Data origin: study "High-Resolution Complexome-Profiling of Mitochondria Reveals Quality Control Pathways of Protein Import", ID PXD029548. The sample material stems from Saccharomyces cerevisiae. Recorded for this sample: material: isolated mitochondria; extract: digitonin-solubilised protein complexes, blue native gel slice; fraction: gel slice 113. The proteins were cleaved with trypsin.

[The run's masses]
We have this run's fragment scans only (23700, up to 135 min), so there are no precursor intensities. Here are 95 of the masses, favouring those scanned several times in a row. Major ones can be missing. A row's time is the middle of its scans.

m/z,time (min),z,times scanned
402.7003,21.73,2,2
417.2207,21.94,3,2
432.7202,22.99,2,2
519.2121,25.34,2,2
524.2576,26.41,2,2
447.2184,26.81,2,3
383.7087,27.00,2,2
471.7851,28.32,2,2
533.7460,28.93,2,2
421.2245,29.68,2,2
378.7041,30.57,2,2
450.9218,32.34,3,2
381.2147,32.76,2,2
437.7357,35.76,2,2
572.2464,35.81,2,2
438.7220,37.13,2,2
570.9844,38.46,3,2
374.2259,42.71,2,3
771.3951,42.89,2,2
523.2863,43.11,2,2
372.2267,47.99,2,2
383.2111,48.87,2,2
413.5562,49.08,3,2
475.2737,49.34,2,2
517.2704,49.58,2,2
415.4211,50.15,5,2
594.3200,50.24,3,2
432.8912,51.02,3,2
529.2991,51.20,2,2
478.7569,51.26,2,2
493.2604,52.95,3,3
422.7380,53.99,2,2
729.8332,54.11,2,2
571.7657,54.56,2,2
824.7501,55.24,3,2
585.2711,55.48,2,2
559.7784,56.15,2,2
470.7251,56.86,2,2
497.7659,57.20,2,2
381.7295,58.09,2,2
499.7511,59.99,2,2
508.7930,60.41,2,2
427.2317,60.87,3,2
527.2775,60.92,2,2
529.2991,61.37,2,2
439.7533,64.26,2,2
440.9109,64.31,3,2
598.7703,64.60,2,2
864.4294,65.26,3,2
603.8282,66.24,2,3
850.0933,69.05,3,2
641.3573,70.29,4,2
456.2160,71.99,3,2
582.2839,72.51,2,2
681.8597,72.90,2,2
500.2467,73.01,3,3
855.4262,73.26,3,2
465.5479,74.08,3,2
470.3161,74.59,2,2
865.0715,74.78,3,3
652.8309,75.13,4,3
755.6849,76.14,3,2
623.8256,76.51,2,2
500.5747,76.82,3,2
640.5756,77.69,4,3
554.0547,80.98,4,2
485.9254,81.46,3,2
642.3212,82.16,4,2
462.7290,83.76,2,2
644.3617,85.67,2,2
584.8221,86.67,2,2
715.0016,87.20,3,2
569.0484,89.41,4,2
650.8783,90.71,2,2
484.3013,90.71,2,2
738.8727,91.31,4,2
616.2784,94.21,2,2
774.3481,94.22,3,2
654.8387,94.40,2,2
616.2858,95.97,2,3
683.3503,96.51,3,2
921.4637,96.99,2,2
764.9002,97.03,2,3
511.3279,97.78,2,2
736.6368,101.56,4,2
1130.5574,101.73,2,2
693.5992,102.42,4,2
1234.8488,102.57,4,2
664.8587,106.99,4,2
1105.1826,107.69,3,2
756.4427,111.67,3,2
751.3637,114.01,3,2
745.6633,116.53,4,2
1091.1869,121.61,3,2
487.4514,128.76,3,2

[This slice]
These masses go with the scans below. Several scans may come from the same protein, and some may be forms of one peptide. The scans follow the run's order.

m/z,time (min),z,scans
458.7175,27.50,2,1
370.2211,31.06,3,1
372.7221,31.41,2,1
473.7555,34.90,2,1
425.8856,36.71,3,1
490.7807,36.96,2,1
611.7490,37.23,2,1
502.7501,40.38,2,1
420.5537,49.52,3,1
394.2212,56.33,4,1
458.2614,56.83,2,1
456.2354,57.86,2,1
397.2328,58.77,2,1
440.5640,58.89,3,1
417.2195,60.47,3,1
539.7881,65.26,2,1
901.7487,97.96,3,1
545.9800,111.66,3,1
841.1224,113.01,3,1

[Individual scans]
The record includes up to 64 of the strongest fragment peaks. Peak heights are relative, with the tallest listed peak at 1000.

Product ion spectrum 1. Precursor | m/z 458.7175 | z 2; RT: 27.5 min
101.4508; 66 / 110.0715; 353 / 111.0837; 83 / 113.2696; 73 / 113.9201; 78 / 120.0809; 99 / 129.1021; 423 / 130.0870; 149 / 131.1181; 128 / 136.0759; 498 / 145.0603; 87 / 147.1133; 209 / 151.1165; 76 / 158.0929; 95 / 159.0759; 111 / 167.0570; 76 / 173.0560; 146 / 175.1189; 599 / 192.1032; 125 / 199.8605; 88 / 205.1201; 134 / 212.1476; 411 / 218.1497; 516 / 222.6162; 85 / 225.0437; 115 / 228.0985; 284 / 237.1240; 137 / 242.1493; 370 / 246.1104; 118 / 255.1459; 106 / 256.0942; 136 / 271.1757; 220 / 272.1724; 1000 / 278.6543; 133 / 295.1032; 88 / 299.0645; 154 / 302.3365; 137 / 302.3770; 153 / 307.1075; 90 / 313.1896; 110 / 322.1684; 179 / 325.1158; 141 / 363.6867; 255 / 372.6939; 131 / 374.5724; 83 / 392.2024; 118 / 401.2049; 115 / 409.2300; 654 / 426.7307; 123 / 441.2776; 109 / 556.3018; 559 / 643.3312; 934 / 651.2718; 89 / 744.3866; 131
Best match: DGTSFHPR (0.99)
Protein: Dipeptidyl aminopeptidase B (DAP2, P18962)
Peak assignments:
m/z 110.0715: immonium H
m/z 120.0809: immonium F
m/z 145.0603: a2
m/z 158.0929: y1-NH3
m/z 159.0759: GT internal
m/z 173.0560: b2
m/z 175.1189: y1
m/z 246.1104: a3
m/z 255.1459: y2-NH3
m/z 256.0942: b3-H2O
m/z 272.1724: y2
m/z 278.6543: y4^2
m/z 322.1684: y5^2
m/z 363.6867: y6-H2O^2
m/z 372.6939: y6^2
m/z 392.2024: y3-NH3
m/z 401.2049: y7^2
m/z 409.2300: y3
m/z 556.3018: y4
m/z 643.3312: y5
m/z 744.3866: y6

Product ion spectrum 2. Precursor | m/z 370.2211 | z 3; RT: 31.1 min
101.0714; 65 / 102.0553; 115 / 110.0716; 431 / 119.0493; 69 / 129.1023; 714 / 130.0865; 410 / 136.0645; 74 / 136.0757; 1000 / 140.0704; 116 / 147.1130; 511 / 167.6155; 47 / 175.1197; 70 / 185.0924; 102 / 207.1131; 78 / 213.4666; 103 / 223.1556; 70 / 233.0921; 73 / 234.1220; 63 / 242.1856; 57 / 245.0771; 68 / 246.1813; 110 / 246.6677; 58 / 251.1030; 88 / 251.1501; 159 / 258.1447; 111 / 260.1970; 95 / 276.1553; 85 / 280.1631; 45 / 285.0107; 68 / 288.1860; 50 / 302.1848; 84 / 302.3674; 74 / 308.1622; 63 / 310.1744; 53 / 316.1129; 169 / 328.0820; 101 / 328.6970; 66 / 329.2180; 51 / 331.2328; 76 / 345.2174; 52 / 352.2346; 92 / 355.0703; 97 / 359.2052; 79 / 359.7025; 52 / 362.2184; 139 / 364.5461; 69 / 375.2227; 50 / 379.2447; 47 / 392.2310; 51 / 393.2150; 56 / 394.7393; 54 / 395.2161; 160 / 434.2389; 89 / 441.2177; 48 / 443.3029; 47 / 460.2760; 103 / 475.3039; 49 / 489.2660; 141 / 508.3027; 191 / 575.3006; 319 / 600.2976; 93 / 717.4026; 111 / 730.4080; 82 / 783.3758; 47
Best match: KLHLQNVEK (0.99)
Protein: Mitochondrial inner membrane i-AAA protease supercomplex subunit MGR1 (MGR1, P25573)
Peak assignments:
m/z 101.0714: immonium Q
m/z 102.0553: immonium E
m/z 110.0716: immonium H
m/z 129.1023: y1-H2O
m/z 130.0865: y1-NH3
m/z 147.1130: y1
m/z 242.1856: b2
m/z 246.6677: b4^2
m/z 258.1447: y2-H2O
m/z 276.1553: y2
m/z 302.1848: b5-NH3^2
m/z 359.2052: b6-NH3^2
m/z 362.2184: b3-NH3
m/z 364.5461: prec-NH3^3
m/z 375.2227: y3
m/z 379.2447: b3
m/z 434.2389: y7^2
m/z 475.3039: b4-NH3
m/z 489.2660: y4
m/z 600.2976: y5-NH3
m/z 717.4026: b6-NH3
m/z 730.4080: y6

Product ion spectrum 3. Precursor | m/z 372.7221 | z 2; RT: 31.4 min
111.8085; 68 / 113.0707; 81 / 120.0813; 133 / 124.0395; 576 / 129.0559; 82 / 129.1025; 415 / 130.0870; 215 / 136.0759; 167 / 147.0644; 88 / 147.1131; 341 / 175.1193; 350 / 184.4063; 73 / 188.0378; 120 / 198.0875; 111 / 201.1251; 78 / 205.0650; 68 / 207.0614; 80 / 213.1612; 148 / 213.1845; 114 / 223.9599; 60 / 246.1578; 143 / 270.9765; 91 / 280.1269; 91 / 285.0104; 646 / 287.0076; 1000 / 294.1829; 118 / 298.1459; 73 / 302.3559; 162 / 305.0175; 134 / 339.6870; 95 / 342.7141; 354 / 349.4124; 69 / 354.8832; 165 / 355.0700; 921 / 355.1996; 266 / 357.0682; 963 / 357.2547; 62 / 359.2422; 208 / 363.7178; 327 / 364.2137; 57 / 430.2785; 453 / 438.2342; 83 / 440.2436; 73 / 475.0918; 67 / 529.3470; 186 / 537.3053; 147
Best match: QSVALAR (0.98)
Protein: Mitochondrial inner membrane i-AAA protease supercomplex subunit MGR1 (MGR1, P25573)
Peak assignments:
m/z 175.1193: y1
m/z 198.0875: b2-H2O
m/z 246.1578: y2
m/z 359.2422: y3
m/z 363.7178: prec-H2O^2
m/z 364.2137: prec-NH3^2
m/z 430.2785: y4
m/z 529.3470: y5

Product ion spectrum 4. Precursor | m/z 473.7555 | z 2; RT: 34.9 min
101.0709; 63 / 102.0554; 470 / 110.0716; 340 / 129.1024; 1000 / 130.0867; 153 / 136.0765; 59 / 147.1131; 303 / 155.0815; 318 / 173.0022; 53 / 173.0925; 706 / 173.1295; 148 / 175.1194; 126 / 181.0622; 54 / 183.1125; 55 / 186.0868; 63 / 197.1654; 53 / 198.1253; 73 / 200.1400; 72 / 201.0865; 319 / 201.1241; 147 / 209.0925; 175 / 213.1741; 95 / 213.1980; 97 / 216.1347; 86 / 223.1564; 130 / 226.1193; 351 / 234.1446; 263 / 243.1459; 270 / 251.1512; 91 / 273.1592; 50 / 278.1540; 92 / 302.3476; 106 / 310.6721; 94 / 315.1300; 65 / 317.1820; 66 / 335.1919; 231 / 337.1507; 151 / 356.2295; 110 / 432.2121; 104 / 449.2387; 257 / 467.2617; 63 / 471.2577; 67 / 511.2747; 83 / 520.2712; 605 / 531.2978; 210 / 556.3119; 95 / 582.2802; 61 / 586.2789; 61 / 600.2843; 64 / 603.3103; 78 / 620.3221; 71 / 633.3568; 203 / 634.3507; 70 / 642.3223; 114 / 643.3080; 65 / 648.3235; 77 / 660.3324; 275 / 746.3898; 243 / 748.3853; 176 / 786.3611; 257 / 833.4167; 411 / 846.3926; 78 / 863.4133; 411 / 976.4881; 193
Best match: ISSQGPVMK (0.98)
Protein: Probable quinone oxidoreductase (ZTA1, P38230)
Peak assignments:
m/z 101.0709: immonium Q
m/z 129.1024: y1-H2O
m/z 130.0867: y1-NH3
m/z 147.1131: y1
m/z 173.1295: a2
m/z 183.1125: b2-H2O
m/z 201.1241: b2
m/z 278.1540: y2
m/z 531.2978: y5
m/z 746.3898: y7
m/z 833.4167: y8

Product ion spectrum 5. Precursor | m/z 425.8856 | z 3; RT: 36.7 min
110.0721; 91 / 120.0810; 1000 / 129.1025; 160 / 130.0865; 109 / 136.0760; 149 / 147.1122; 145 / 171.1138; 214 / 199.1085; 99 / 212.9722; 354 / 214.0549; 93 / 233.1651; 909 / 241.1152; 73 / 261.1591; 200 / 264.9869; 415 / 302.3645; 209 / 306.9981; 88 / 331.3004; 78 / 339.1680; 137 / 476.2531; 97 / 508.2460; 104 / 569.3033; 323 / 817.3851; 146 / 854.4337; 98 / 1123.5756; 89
Best match: FIPTTM[+15.9949]PSHTK (0.90)
Protein: Mitochondrial inner membrane i-AAA protease supercomplex subunit MGR1 (MGR1, P25573)
Peak assignments:
m/z 110.0721: immonium H
m/z 120.0810: immonium F
m/z 129.1025: y1-H2O
m/z 130.0865: y1-NH3
m/z 147.1122: y1
m/z 171.1138: PT-CO internal
m/z 199.1085: PT internal
m/z 233.1651: a2
m/z 261.1591: b2
m/z 339.1680: y9^3
m/z 508.2460: y9^2
m/z 569.3033: y5
m/z 817.3851: y7
m/z 854.4337: y8-CH4SO

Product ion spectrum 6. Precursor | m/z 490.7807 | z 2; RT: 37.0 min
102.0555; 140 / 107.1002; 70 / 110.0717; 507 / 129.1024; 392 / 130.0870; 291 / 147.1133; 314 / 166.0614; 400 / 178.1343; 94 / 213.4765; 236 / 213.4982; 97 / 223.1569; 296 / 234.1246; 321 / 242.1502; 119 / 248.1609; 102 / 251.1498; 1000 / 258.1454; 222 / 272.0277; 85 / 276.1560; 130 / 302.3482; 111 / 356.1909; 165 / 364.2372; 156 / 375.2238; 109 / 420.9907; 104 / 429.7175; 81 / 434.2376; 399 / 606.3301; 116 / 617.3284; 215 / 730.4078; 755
Compared with scan 2, the neutral mass is about 128.09 Da lighter. The peaks in common include that scan's y1, y2, y3, y6 and y7^2. Shifted by that mass: scan 2's b3 to 251.1498 (b2 here).
Best match: LHLQNVEK (0.99)
Protein: Mitochondrial inner membrane i-AAA protease supercomplex subunit MGR1 (MGR1, P25573)
Peak assignments:
m/z 102.0555: immonium E
m/z 110.0717: immonium H
m/z 129.1024: y1-H2O
m/z 130.0870: y1-NH3
m/z 147.1133: y1
m/z 223.1569: a2
m/z 242.1502: LQ internal
m/z 251.1498: b2
m/z 258.1454: y2-H2O
m/z 276.1560: y2
m/z 356.1909: LQN internal
m/z 364.2372: b3
m/z 375.2238: y3
m/z 434.2376: y7^2
m/z 606.3301: b5
m/z 617.3284: y5
m/z 730.4078: y6

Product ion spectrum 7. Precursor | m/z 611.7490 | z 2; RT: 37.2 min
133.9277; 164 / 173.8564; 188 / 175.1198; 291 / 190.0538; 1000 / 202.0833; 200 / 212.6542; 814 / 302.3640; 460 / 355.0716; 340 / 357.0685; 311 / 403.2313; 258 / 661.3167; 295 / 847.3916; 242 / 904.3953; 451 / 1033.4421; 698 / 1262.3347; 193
Best match: [+42.0106]-M[+15.9949]EGGEEEVER (0.99)
Protein: Dipeptidyl aminopeptidase B (DAP2, P18962)
Peak assignments:
m/z 175.1198: y1
m/z 190.0538: b1
m/z 403.2313: y3
m/z 661.3167: y5
m/z 847.3916: y7
m/z 904.3953: y8
m/z 1033.4421: y9

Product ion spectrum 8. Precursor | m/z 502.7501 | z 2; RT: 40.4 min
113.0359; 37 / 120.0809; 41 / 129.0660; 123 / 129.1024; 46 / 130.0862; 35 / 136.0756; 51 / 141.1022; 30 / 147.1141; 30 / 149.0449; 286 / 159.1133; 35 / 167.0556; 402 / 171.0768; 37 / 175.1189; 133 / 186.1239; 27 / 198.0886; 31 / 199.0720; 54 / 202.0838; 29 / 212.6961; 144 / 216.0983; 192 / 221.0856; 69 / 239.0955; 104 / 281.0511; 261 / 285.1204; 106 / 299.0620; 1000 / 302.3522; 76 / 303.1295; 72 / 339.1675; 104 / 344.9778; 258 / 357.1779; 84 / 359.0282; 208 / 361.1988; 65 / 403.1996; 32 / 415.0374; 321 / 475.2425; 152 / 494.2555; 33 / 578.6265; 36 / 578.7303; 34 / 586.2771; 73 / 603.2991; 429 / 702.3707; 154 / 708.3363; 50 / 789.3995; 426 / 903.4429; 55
Best match: TNSVQNWR (0.99)
Protein: Dipeptidyl aminopeptidase B (DAP2, P18962)
Peak assignments:
m/z 175.1189: y1
m/z 198.0886: b2-H2O
m/z 199.0720: b2-NH3
m/z 216.0983: b2
m/z 285.1204: b3-H2O
m/z 303.1295: b3
m/z 361.1988: y2
m/z 475.2425: y3
m/z 586.2771: y4-NH3
m/z 603.2991: y4
m/z 702.3707: y5
m/z 789.3995: y6
m/z 903.4429: y7

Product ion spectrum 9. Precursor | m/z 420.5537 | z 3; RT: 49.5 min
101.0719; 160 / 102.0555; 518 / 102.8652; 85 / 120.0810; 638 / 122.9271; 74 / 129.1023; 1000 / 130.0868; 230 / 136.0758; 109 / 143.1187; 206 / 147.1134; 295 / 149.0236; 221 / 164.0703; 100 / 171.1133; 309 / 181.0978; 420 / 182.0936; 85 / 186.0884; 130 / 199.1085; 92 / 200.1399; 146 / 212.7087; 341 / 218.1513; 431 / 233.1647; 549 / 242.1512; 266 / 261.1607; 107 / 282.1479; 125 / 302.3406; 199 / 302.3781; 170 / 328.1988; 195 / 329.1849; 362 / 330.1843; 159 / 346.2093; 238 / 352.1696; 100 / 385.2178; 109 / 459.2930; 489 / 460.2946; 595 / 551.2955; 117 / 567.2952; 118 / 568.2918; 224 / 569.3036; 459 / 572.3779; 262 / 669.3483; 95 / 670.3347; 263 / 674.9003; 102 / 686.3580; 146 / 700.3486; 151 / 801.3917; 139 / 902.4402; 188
Compared with scan 5, the neutral mass is about 16.00 Da lighter. Recurring here: scan 5's b2, y1 and y5. Moved by the same mass: that scan's y7 to 801.3917.
Best match: FIPTTMPSHTK (0.99)
Protein: Mitochondrial inner membrane i-AAA protease supercomplex subunit MGR1 (MGR1, P25573)
Peak assignments:
m/z 120.0810: immonium F
m/z 129.1023: y1-H2O
m/z 130.0868: y1-NH3
m/z 147.1134: y1
m/z 233.1647: a2
m/z 261.1607: b2
m/z 385.2178: y3
m/z 551.2955: y5-H2O
m/z 569.3036: y5
m/z 700.3486: y6
m/z 801.3917: y7
m/z 902.4402: y8

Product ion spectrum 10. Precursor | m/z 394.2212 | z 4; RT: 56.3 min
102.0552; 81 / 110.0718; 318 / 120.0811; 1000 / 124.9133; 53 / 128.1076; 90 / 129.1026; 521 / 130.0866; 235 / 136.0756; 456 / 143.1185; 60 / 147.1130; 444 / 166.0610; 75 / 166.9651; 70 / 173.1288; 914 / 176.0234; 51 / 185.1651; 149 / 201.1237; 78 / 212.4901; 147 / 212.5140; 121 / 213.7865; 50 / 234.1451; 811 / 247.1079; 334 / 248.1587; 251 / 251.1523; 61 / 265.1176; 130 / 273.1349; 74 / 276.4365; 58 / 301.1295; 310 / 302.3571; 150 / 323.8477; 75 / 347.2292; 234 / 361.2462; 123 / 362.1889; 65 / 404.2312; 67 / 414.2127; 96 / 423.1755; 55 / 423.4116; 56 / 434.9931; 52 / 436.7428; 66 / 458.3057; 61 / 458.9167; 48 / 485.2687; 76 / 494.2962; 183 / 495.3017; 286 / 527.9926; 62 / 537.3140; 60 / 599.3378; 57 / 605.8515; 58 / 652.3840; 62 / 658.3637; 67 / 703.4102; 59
Best match: SLYHLEKNEVLTK (0.90)
Protein: Dipeptidyl aminopeptidase B (DAP2, P18962)
Peak assignments:
m/z 102.0552: immonium E
m/z 110.0718: immonium H
m/z 129.1026: y1-H2O
m/z 130.0866: y1-NH3
m/z 136.0756: immonium Y
m/z 147.1130: y1
m/z 173.1288: a2
m/z 201.1237: b2
m/z 248.1587: y2
m/z 361.2462: y3
m/z 404.2312: y10^3
m/z 414.2127: LYH internal
m/z 485.2687: LEKN internal
m/z 537.3140: y9^2
m/z 605.8515: y10^2
m/z 703.4102: y6

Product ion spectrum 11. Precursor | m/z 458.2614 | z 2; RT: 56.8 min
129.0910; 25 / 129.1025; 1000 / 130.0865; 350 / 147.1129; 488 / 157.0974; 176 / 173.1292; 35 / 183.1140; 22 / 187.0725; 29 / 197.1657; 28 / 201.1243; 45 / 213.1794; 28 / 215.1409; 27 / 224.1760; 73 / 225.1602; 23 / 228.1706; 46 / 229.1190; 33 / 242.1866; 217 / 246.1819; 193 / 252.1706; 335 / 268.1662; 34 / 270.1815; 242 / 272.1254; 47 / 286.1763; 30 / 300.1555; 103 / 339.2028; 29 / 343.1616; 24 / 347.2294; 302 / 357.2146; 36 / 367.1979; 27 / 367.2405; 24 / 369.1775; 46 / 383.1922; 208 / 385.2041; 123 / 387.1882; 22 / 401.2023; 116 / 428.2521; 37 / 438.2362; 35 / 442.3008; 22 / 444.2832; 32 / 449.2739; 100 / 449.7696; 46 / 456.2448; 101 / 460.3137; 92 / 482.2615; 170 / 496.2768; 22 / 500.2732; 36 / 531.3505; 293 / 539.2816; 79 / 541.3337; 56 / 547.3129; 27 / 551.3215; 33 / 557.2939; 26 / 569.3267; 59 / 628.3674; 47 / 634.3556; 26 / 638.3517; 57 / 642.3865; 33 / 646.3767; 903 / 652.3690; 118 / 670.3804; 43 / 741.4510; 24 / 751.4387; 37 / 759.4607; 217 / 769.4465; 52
Best match: KISEDPVK (0.80)
Protein: Transcription regulatory protein SNF12 (SNF12, P53628), if the peptide is right
Peak assignments:
m/z 129.1025: y1-H2O
m/z 130.0865: y1-NH3
m/z 147.1129: y1
m/z 224.1760: b2-H2O
m/z 225.1602: b2-NH3
m/z 228.1706: y2-H2O
m/z 242.1866: b2
m/z 246.1819: y2
m/z 385.2041: b7^2

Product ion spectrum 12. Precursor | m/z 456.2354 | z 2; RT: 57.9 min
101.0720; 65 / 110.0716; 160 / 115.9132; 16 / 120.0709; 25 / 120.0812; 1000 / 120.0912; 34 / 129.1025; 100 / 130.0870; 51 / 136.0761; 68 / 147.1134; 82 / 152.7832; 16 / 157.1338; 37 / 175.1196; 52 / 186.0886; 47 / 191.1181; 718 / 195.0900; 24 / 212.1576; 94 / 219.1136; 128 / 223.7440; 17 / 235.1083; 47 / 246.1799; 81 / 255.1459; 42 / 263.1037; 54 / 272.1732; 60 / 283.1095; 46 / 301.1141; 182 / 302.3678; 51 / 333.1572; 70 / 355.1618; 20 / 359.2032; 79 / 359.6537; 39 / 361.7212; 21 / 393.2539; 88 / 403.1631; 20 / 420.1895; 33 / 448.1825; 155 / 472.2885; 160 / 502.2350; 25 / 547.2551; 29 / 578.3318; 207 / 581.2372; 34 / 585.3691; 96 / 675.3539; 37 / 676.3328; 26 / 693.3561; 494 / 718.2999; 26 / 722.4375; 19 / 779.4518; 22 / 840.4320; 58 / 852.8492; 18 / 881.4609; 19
Best match: AFDGQFVK (0.99)
Protein: Dipeptidyl aminopeptidase B (DAP2, P18962)
Peak assignments:
m/z 101.0720: immonium Q
m/z 120.0812: immonium F
m/z 129.1025: y1-H2O
m/z 130.0870: y1-NH3
m/z 147.1134: y1
m/z 186.0886: GQ internal
m/z 191.1181: a2
m/z 219.1136: b2
m/z 235.1083: FD-CO internal
m/z 246.1799: y2
m/z 263.1037: FD internal
m/z 301.1141: DGQ internal
m/z 333.1572: GQF internal
m/z 393.2539: y3
m/z 448.1825: FDGQ internal
m/z 578.3318: y5
m/z 675.3539: y6-H2O
m/z 676.3328: y6-NH3
m/z 693.3561: y6
m/z 840.4320: y7

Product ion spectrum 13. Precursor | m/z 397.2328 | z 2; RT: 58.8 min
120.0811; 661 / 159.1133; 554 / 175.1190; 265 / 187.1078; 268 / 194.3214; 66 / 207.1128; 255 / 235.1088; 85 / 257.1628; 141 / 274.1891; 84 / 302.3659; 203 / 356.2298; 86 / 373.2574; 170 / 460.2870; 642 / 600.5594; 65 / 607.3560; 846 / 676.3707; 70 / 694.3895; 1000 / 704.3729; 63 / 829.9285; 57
Best match: VSFSVVR (0.99)
Protein: Dipeptidyl aminopeptidase B (DAP2, P18962)
Peak assignments:
m/z 120.0811: immonium F
m/z 159.1133: a2
m/z 175.1190: y1
m/z 187.1078: b2
m/z 207.1128: SF-CO internal
m/z 235.1088: SF internal
m/z 257.1628: y2-NH3
m/z 274.1891: y2
m/z 356.2298: y3-NH3
m/z 373.2574: y3
m/z 460.2870: y4
m/z 607.3560: y5
m/z 694.3895: y6

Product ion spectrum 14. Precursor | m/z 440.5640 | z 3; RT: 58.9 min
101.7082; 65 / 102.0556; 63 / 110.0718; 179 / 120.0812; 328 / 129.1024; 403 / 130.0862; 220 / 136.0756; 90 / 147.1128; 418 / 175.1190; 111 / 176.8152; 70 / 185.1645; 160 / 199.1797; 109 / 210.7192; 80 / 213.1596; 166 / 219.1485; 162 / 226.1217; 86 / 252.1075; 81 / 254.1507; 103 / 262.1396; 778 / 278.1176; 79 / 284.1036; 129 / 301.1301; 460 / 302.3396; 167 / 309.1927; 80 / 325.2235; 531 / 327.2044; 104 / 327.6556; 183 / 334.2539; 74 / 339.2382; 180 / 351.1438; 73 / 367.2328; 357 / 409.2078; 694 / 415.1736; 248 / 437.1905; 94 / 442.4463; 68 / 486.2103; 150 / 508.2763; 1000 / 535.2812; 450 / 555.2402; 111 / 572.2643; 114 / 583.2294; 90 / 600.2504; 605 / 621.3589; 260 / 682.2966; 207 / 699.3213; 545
Best match: YHNANVIVFDK (0.99)
Protein: Dipeptidyl aminopeptidase B (DAP2, P18962)
Peak assignments:
m/z 110.0718: immonium H
m/z 120.0812: immonium F
m/z 129.1024: y1-H2O
m/z 130.0862: y1-NH3
m/z 136.0756: immonium Y
m/z 147.1128: y1
m/z 185.1645: VI-CO internal
m/z 213.1596: VI internal
m/z 252.1075: HN internal
m/z 262.1396: y2
m/z 301.1301: b2
m/z 327.2044: NVI internal
m/z 409.2078: y3
m/z 415.1736: b3
m/z 437.1905: HNAN internal
m/z 486.2103: b4
m/z 508.2763: y4
m/z 583.2294: b5-NH3
m/z 600.2504: b5
m/z 621.3589: y5
m/z 682.2966: b6-NH3
m/z 699.3213: b6

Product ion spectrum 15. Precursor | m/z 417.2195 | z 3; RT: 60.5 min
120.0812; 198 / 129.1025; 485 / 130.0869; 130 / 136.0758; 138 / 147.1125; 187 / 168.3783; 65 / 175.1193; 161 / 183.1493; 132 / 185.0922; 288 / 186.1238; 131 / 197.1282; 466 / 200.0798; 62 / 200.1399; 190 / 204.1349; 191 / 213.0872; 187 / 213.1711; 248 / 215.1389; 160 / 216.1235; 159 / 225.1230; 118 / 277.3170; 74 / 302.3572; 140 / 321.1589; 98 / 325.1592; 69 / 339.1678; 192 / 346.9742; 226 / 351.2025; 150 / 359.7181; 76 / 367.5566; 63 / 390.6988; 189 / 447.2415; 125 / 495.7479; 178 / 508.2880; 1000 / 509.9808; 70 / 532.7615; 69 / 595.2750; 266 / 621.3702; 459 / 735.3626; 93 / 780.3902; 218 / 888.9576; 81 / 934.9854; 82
Best match: ELNLGKDEFGK (0.99)
Protein: Dipeptidyl aminopeptidase B (DAP2, P18962)
Peak assignments:
m/z 120.0812: immonium F
m/z 129.1025: y1-H2O
m/z 130.0869: y1-NH3
m/z 147.1125: y1
m/z 186.1238: y2-H2O
m/z 204.1349: y2
m/z 215.1389: a2
m/z 225.1230: b2-H2O
m/z 339.1678: b3-H2O
m/z 351.2025: y3
m/z 390.6988: y7^2
m/z 447.2415: y8^2
m/z 495.7479: y9-NH3^2
m/z 595.2750: y5
m/z 780.3902: y7

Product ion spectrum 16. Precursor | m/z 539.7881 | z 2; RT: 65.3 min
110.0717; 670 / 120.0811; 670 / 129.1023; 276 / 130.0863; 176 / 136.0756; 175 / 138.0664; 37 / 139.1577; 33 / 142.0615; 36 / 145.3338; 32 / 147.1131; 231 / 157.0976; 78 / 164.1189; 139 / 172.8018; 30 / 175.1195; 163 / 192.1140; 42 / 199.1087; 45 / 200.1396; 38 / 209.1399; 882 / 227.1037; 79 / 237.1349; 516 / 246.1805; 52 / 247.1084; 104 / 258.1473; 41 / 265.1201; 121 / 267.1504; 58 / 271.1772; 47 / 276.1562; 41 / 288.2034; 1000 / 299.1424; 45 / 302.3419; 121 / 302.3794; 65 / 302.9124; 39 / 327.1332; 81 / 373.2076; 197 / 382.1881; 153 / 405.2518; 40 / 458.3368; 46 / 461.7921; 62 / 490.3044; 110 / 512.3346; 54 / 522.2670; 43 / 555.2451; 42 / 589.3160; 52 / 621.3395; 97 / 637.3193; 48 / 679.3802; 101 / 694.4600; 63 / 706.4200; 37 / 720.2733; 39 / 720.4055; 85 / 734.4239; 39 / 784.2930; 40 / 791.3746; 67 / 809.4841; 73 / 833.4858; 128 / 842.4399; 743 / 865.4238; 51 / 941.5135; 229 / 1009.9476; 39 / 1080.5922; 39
Best match: HVYYIDLR (0.99)
Protein: Dipeptidyl aminopeptidase B (DAP2, P18962)
Peak assignments:
m/z 110.0717: immonium H
m/z 136.0756: immonium Y
m/z 175.1195: y1
m/z 209.1399: a2
m/z 237.1349: b2
m/z 271.1772: y2-NH3
m/z 288.2034: y2
m/z 299.1424: YY-CO internal
m/z 327.1332: YY internal
m/z 382.1881: b3-H2O
m/z 555.2451: YYID internal
m/z 679.3802: y5
m/z 791.3746: b6
m/z 842.4399: y6
m/z 941.5135: y7
Looks chimeric with: VGLDHVVLVK (2+), giving y1 147.1131, b2 157.0976, y2 246.1805, y4 458.3368, b5 522.2670, b6 621.3395, y6 694.4600, b7 720.4055, b8 833.4858

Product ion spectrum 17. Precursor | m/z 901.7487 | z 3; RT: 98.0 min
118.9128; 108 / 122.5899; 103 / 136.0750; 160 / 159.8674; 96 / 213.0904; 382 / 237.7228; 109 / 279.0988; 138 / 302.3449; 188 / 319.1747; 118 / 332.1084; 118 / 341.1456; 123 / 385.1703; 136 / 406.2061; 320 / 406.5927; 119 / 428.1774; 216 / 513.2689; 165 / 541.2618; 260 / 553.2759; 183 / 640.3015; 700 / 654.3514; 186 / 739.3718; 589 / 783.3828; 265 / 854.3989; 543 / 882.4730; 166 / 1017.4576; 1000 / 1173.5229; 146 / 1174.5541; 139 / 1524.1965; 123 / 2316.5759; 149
Best match: SPNEIIEVTDTSEDGVYDVSFSSGR (0.99)
Protein: Dipeptidyl aminopeptidase B (DAP2, P18962)
Peak assignments:
m/z 136.0750: immonium Y
m/z 279.0988: YD internal
m/z 319.1747: y3
m/z 332.1084: SED internal
m/z 341.1456: PNE internal
m/z 406.2061: y4
m/z 428.1774: b4
m/z 513.2689: a5
m/z 541.2618: b5
m/z 553.2759: y5
m/z 640.3015: y6
m/z 654.3514: b6
m/z 739.3718: y7
m/z 783.3828: b7
m/z 854.3989: y8
m/z 882.4730: b8
m/z 1017.4576: y9

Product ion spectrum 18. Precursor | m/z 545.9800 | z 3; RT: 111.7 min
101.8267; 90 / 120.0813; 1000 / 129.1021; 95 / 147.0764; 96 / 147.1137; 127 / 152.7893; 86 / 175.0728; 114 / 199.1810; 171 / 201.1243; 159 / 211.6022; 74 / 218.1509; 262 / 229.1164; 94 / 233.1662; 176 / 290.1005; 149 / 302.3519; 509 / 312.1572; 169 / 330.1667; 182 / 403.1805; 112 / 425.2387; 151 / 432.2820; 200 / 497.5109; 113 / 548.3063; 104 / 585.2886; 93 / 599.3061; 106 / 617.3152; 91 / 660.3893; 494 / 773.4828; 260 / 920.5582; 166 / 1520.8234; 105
Best match: SSDILTVFLIDTIAK (0.99)
Protein: Dipeptidyl aminopeptidase B (DAP2, P18962)
Peak assignments:
m/z 120.0813: immonium F
m/z 129.1021: y1-H2O
m/z 147.0764: a2
m/z 147.1137: y1
m/z 175.0728: b2
m/z 201.1243: y2-NH3
m/z 218.1509: y2
m/z 290.1005: b3
m/z 312.1572: IDT-H2O internal
m/z 330.1667: IDT internal
m/z 403.1805: b4
m/z 432.2820: y4
m/z 599.3061: b6-H2O
m/z 617.3152: b6
m/z 660.3893: y6
m/z 773.4828: y7
m/z 920.5582: y8

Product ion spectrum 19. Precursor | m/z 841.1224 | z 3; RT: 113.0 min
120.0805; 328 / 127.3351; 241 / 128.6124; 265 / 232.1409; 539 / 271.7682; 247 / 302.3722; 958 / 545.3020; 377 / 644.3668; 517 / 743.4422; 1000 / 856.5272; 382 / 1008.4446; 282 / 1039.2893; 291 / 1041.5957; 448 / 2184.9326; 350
Best match: TFSVGFNEVVASQLNAIVVVVDGR selected as M+1 (0.90)
Protein: Dipeptidyl aminopeptidase B (DAP2, P18962)
Peak assignments:
m/z 120.0805: immonium F
m/z 232.1409: y2
m/z 545.3020: y5
m/z 644.3668: y6
m/z 743.4422: y7
m/z 856.5272: y8
m/z 1041.5957: y10

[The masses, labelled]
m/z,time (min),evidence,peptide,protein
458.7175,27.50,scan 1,DGTSFHPR,DAP2
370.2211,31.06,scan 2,KLHLQNVEK,MGR1
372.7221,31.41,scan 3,QSVALAR,MGR1
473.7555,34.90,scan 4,ISSQGPVMK,ZTA1
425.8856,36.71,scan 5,FIPTTM[+15.9949]PSHTK,MGR1
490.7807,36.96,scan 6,LHLQNVEK,MGR1
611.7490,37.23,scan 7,[+42.0106]-M[+15.9949]EGGEEEVER,DAP2
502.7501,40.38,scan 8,TNSVQNWR,DAP2
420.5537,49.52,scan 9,FIPTTMPSHTK,MGR1
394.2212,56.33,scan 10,SLYHLEKNEVLTK,DAP2
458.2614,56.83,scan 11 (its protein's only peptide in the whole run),KISEDPVK (uncertain),"SNF12, if the peptide is right (rests on one peptide)"
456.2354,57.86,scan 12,AFDGQFVK,DAP2
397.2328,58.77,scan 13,VSFSVVR,DAP2
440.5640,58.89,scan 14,YHNANVIVFDK,DAP2
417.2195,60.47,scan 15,ELNLGKDEFGK,DAP2
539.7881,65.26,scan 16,HVYYIDLR,DAP2
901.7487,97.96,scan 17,SPNEIIEVTDTSEDGVYDVSFSSGR,DAP2
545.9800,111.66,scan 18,SSDILTVFLIDTIAK,DAP2
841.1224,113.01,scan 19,TFSVGFNEVVASQLNAIVVVVDGR selected as M+1,DAP2

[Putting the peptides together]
- Scans 1, 7, 8, 10, 12, 13, 14, 15, 16, 17, 18 and 19: 12 peptides of Dipeptidyl aminopeptidase B (DAP2, P18962). These scans cover residues 1-10, 72-78, 158-165, 313-320, 351-365, 462-494, 531-543, 557-567, 607-630, 793-803 and 811-818 of its 818 residues.
- Scans 2, 3, 5, 6 and 9: 4 peptides of Mitochondrial inner membrane i-AAA protease supercomplex subunit MGR1 (MGR1, P25573). These scans cover residues 229-235, 311-319 and 384-394 of its 417 residues.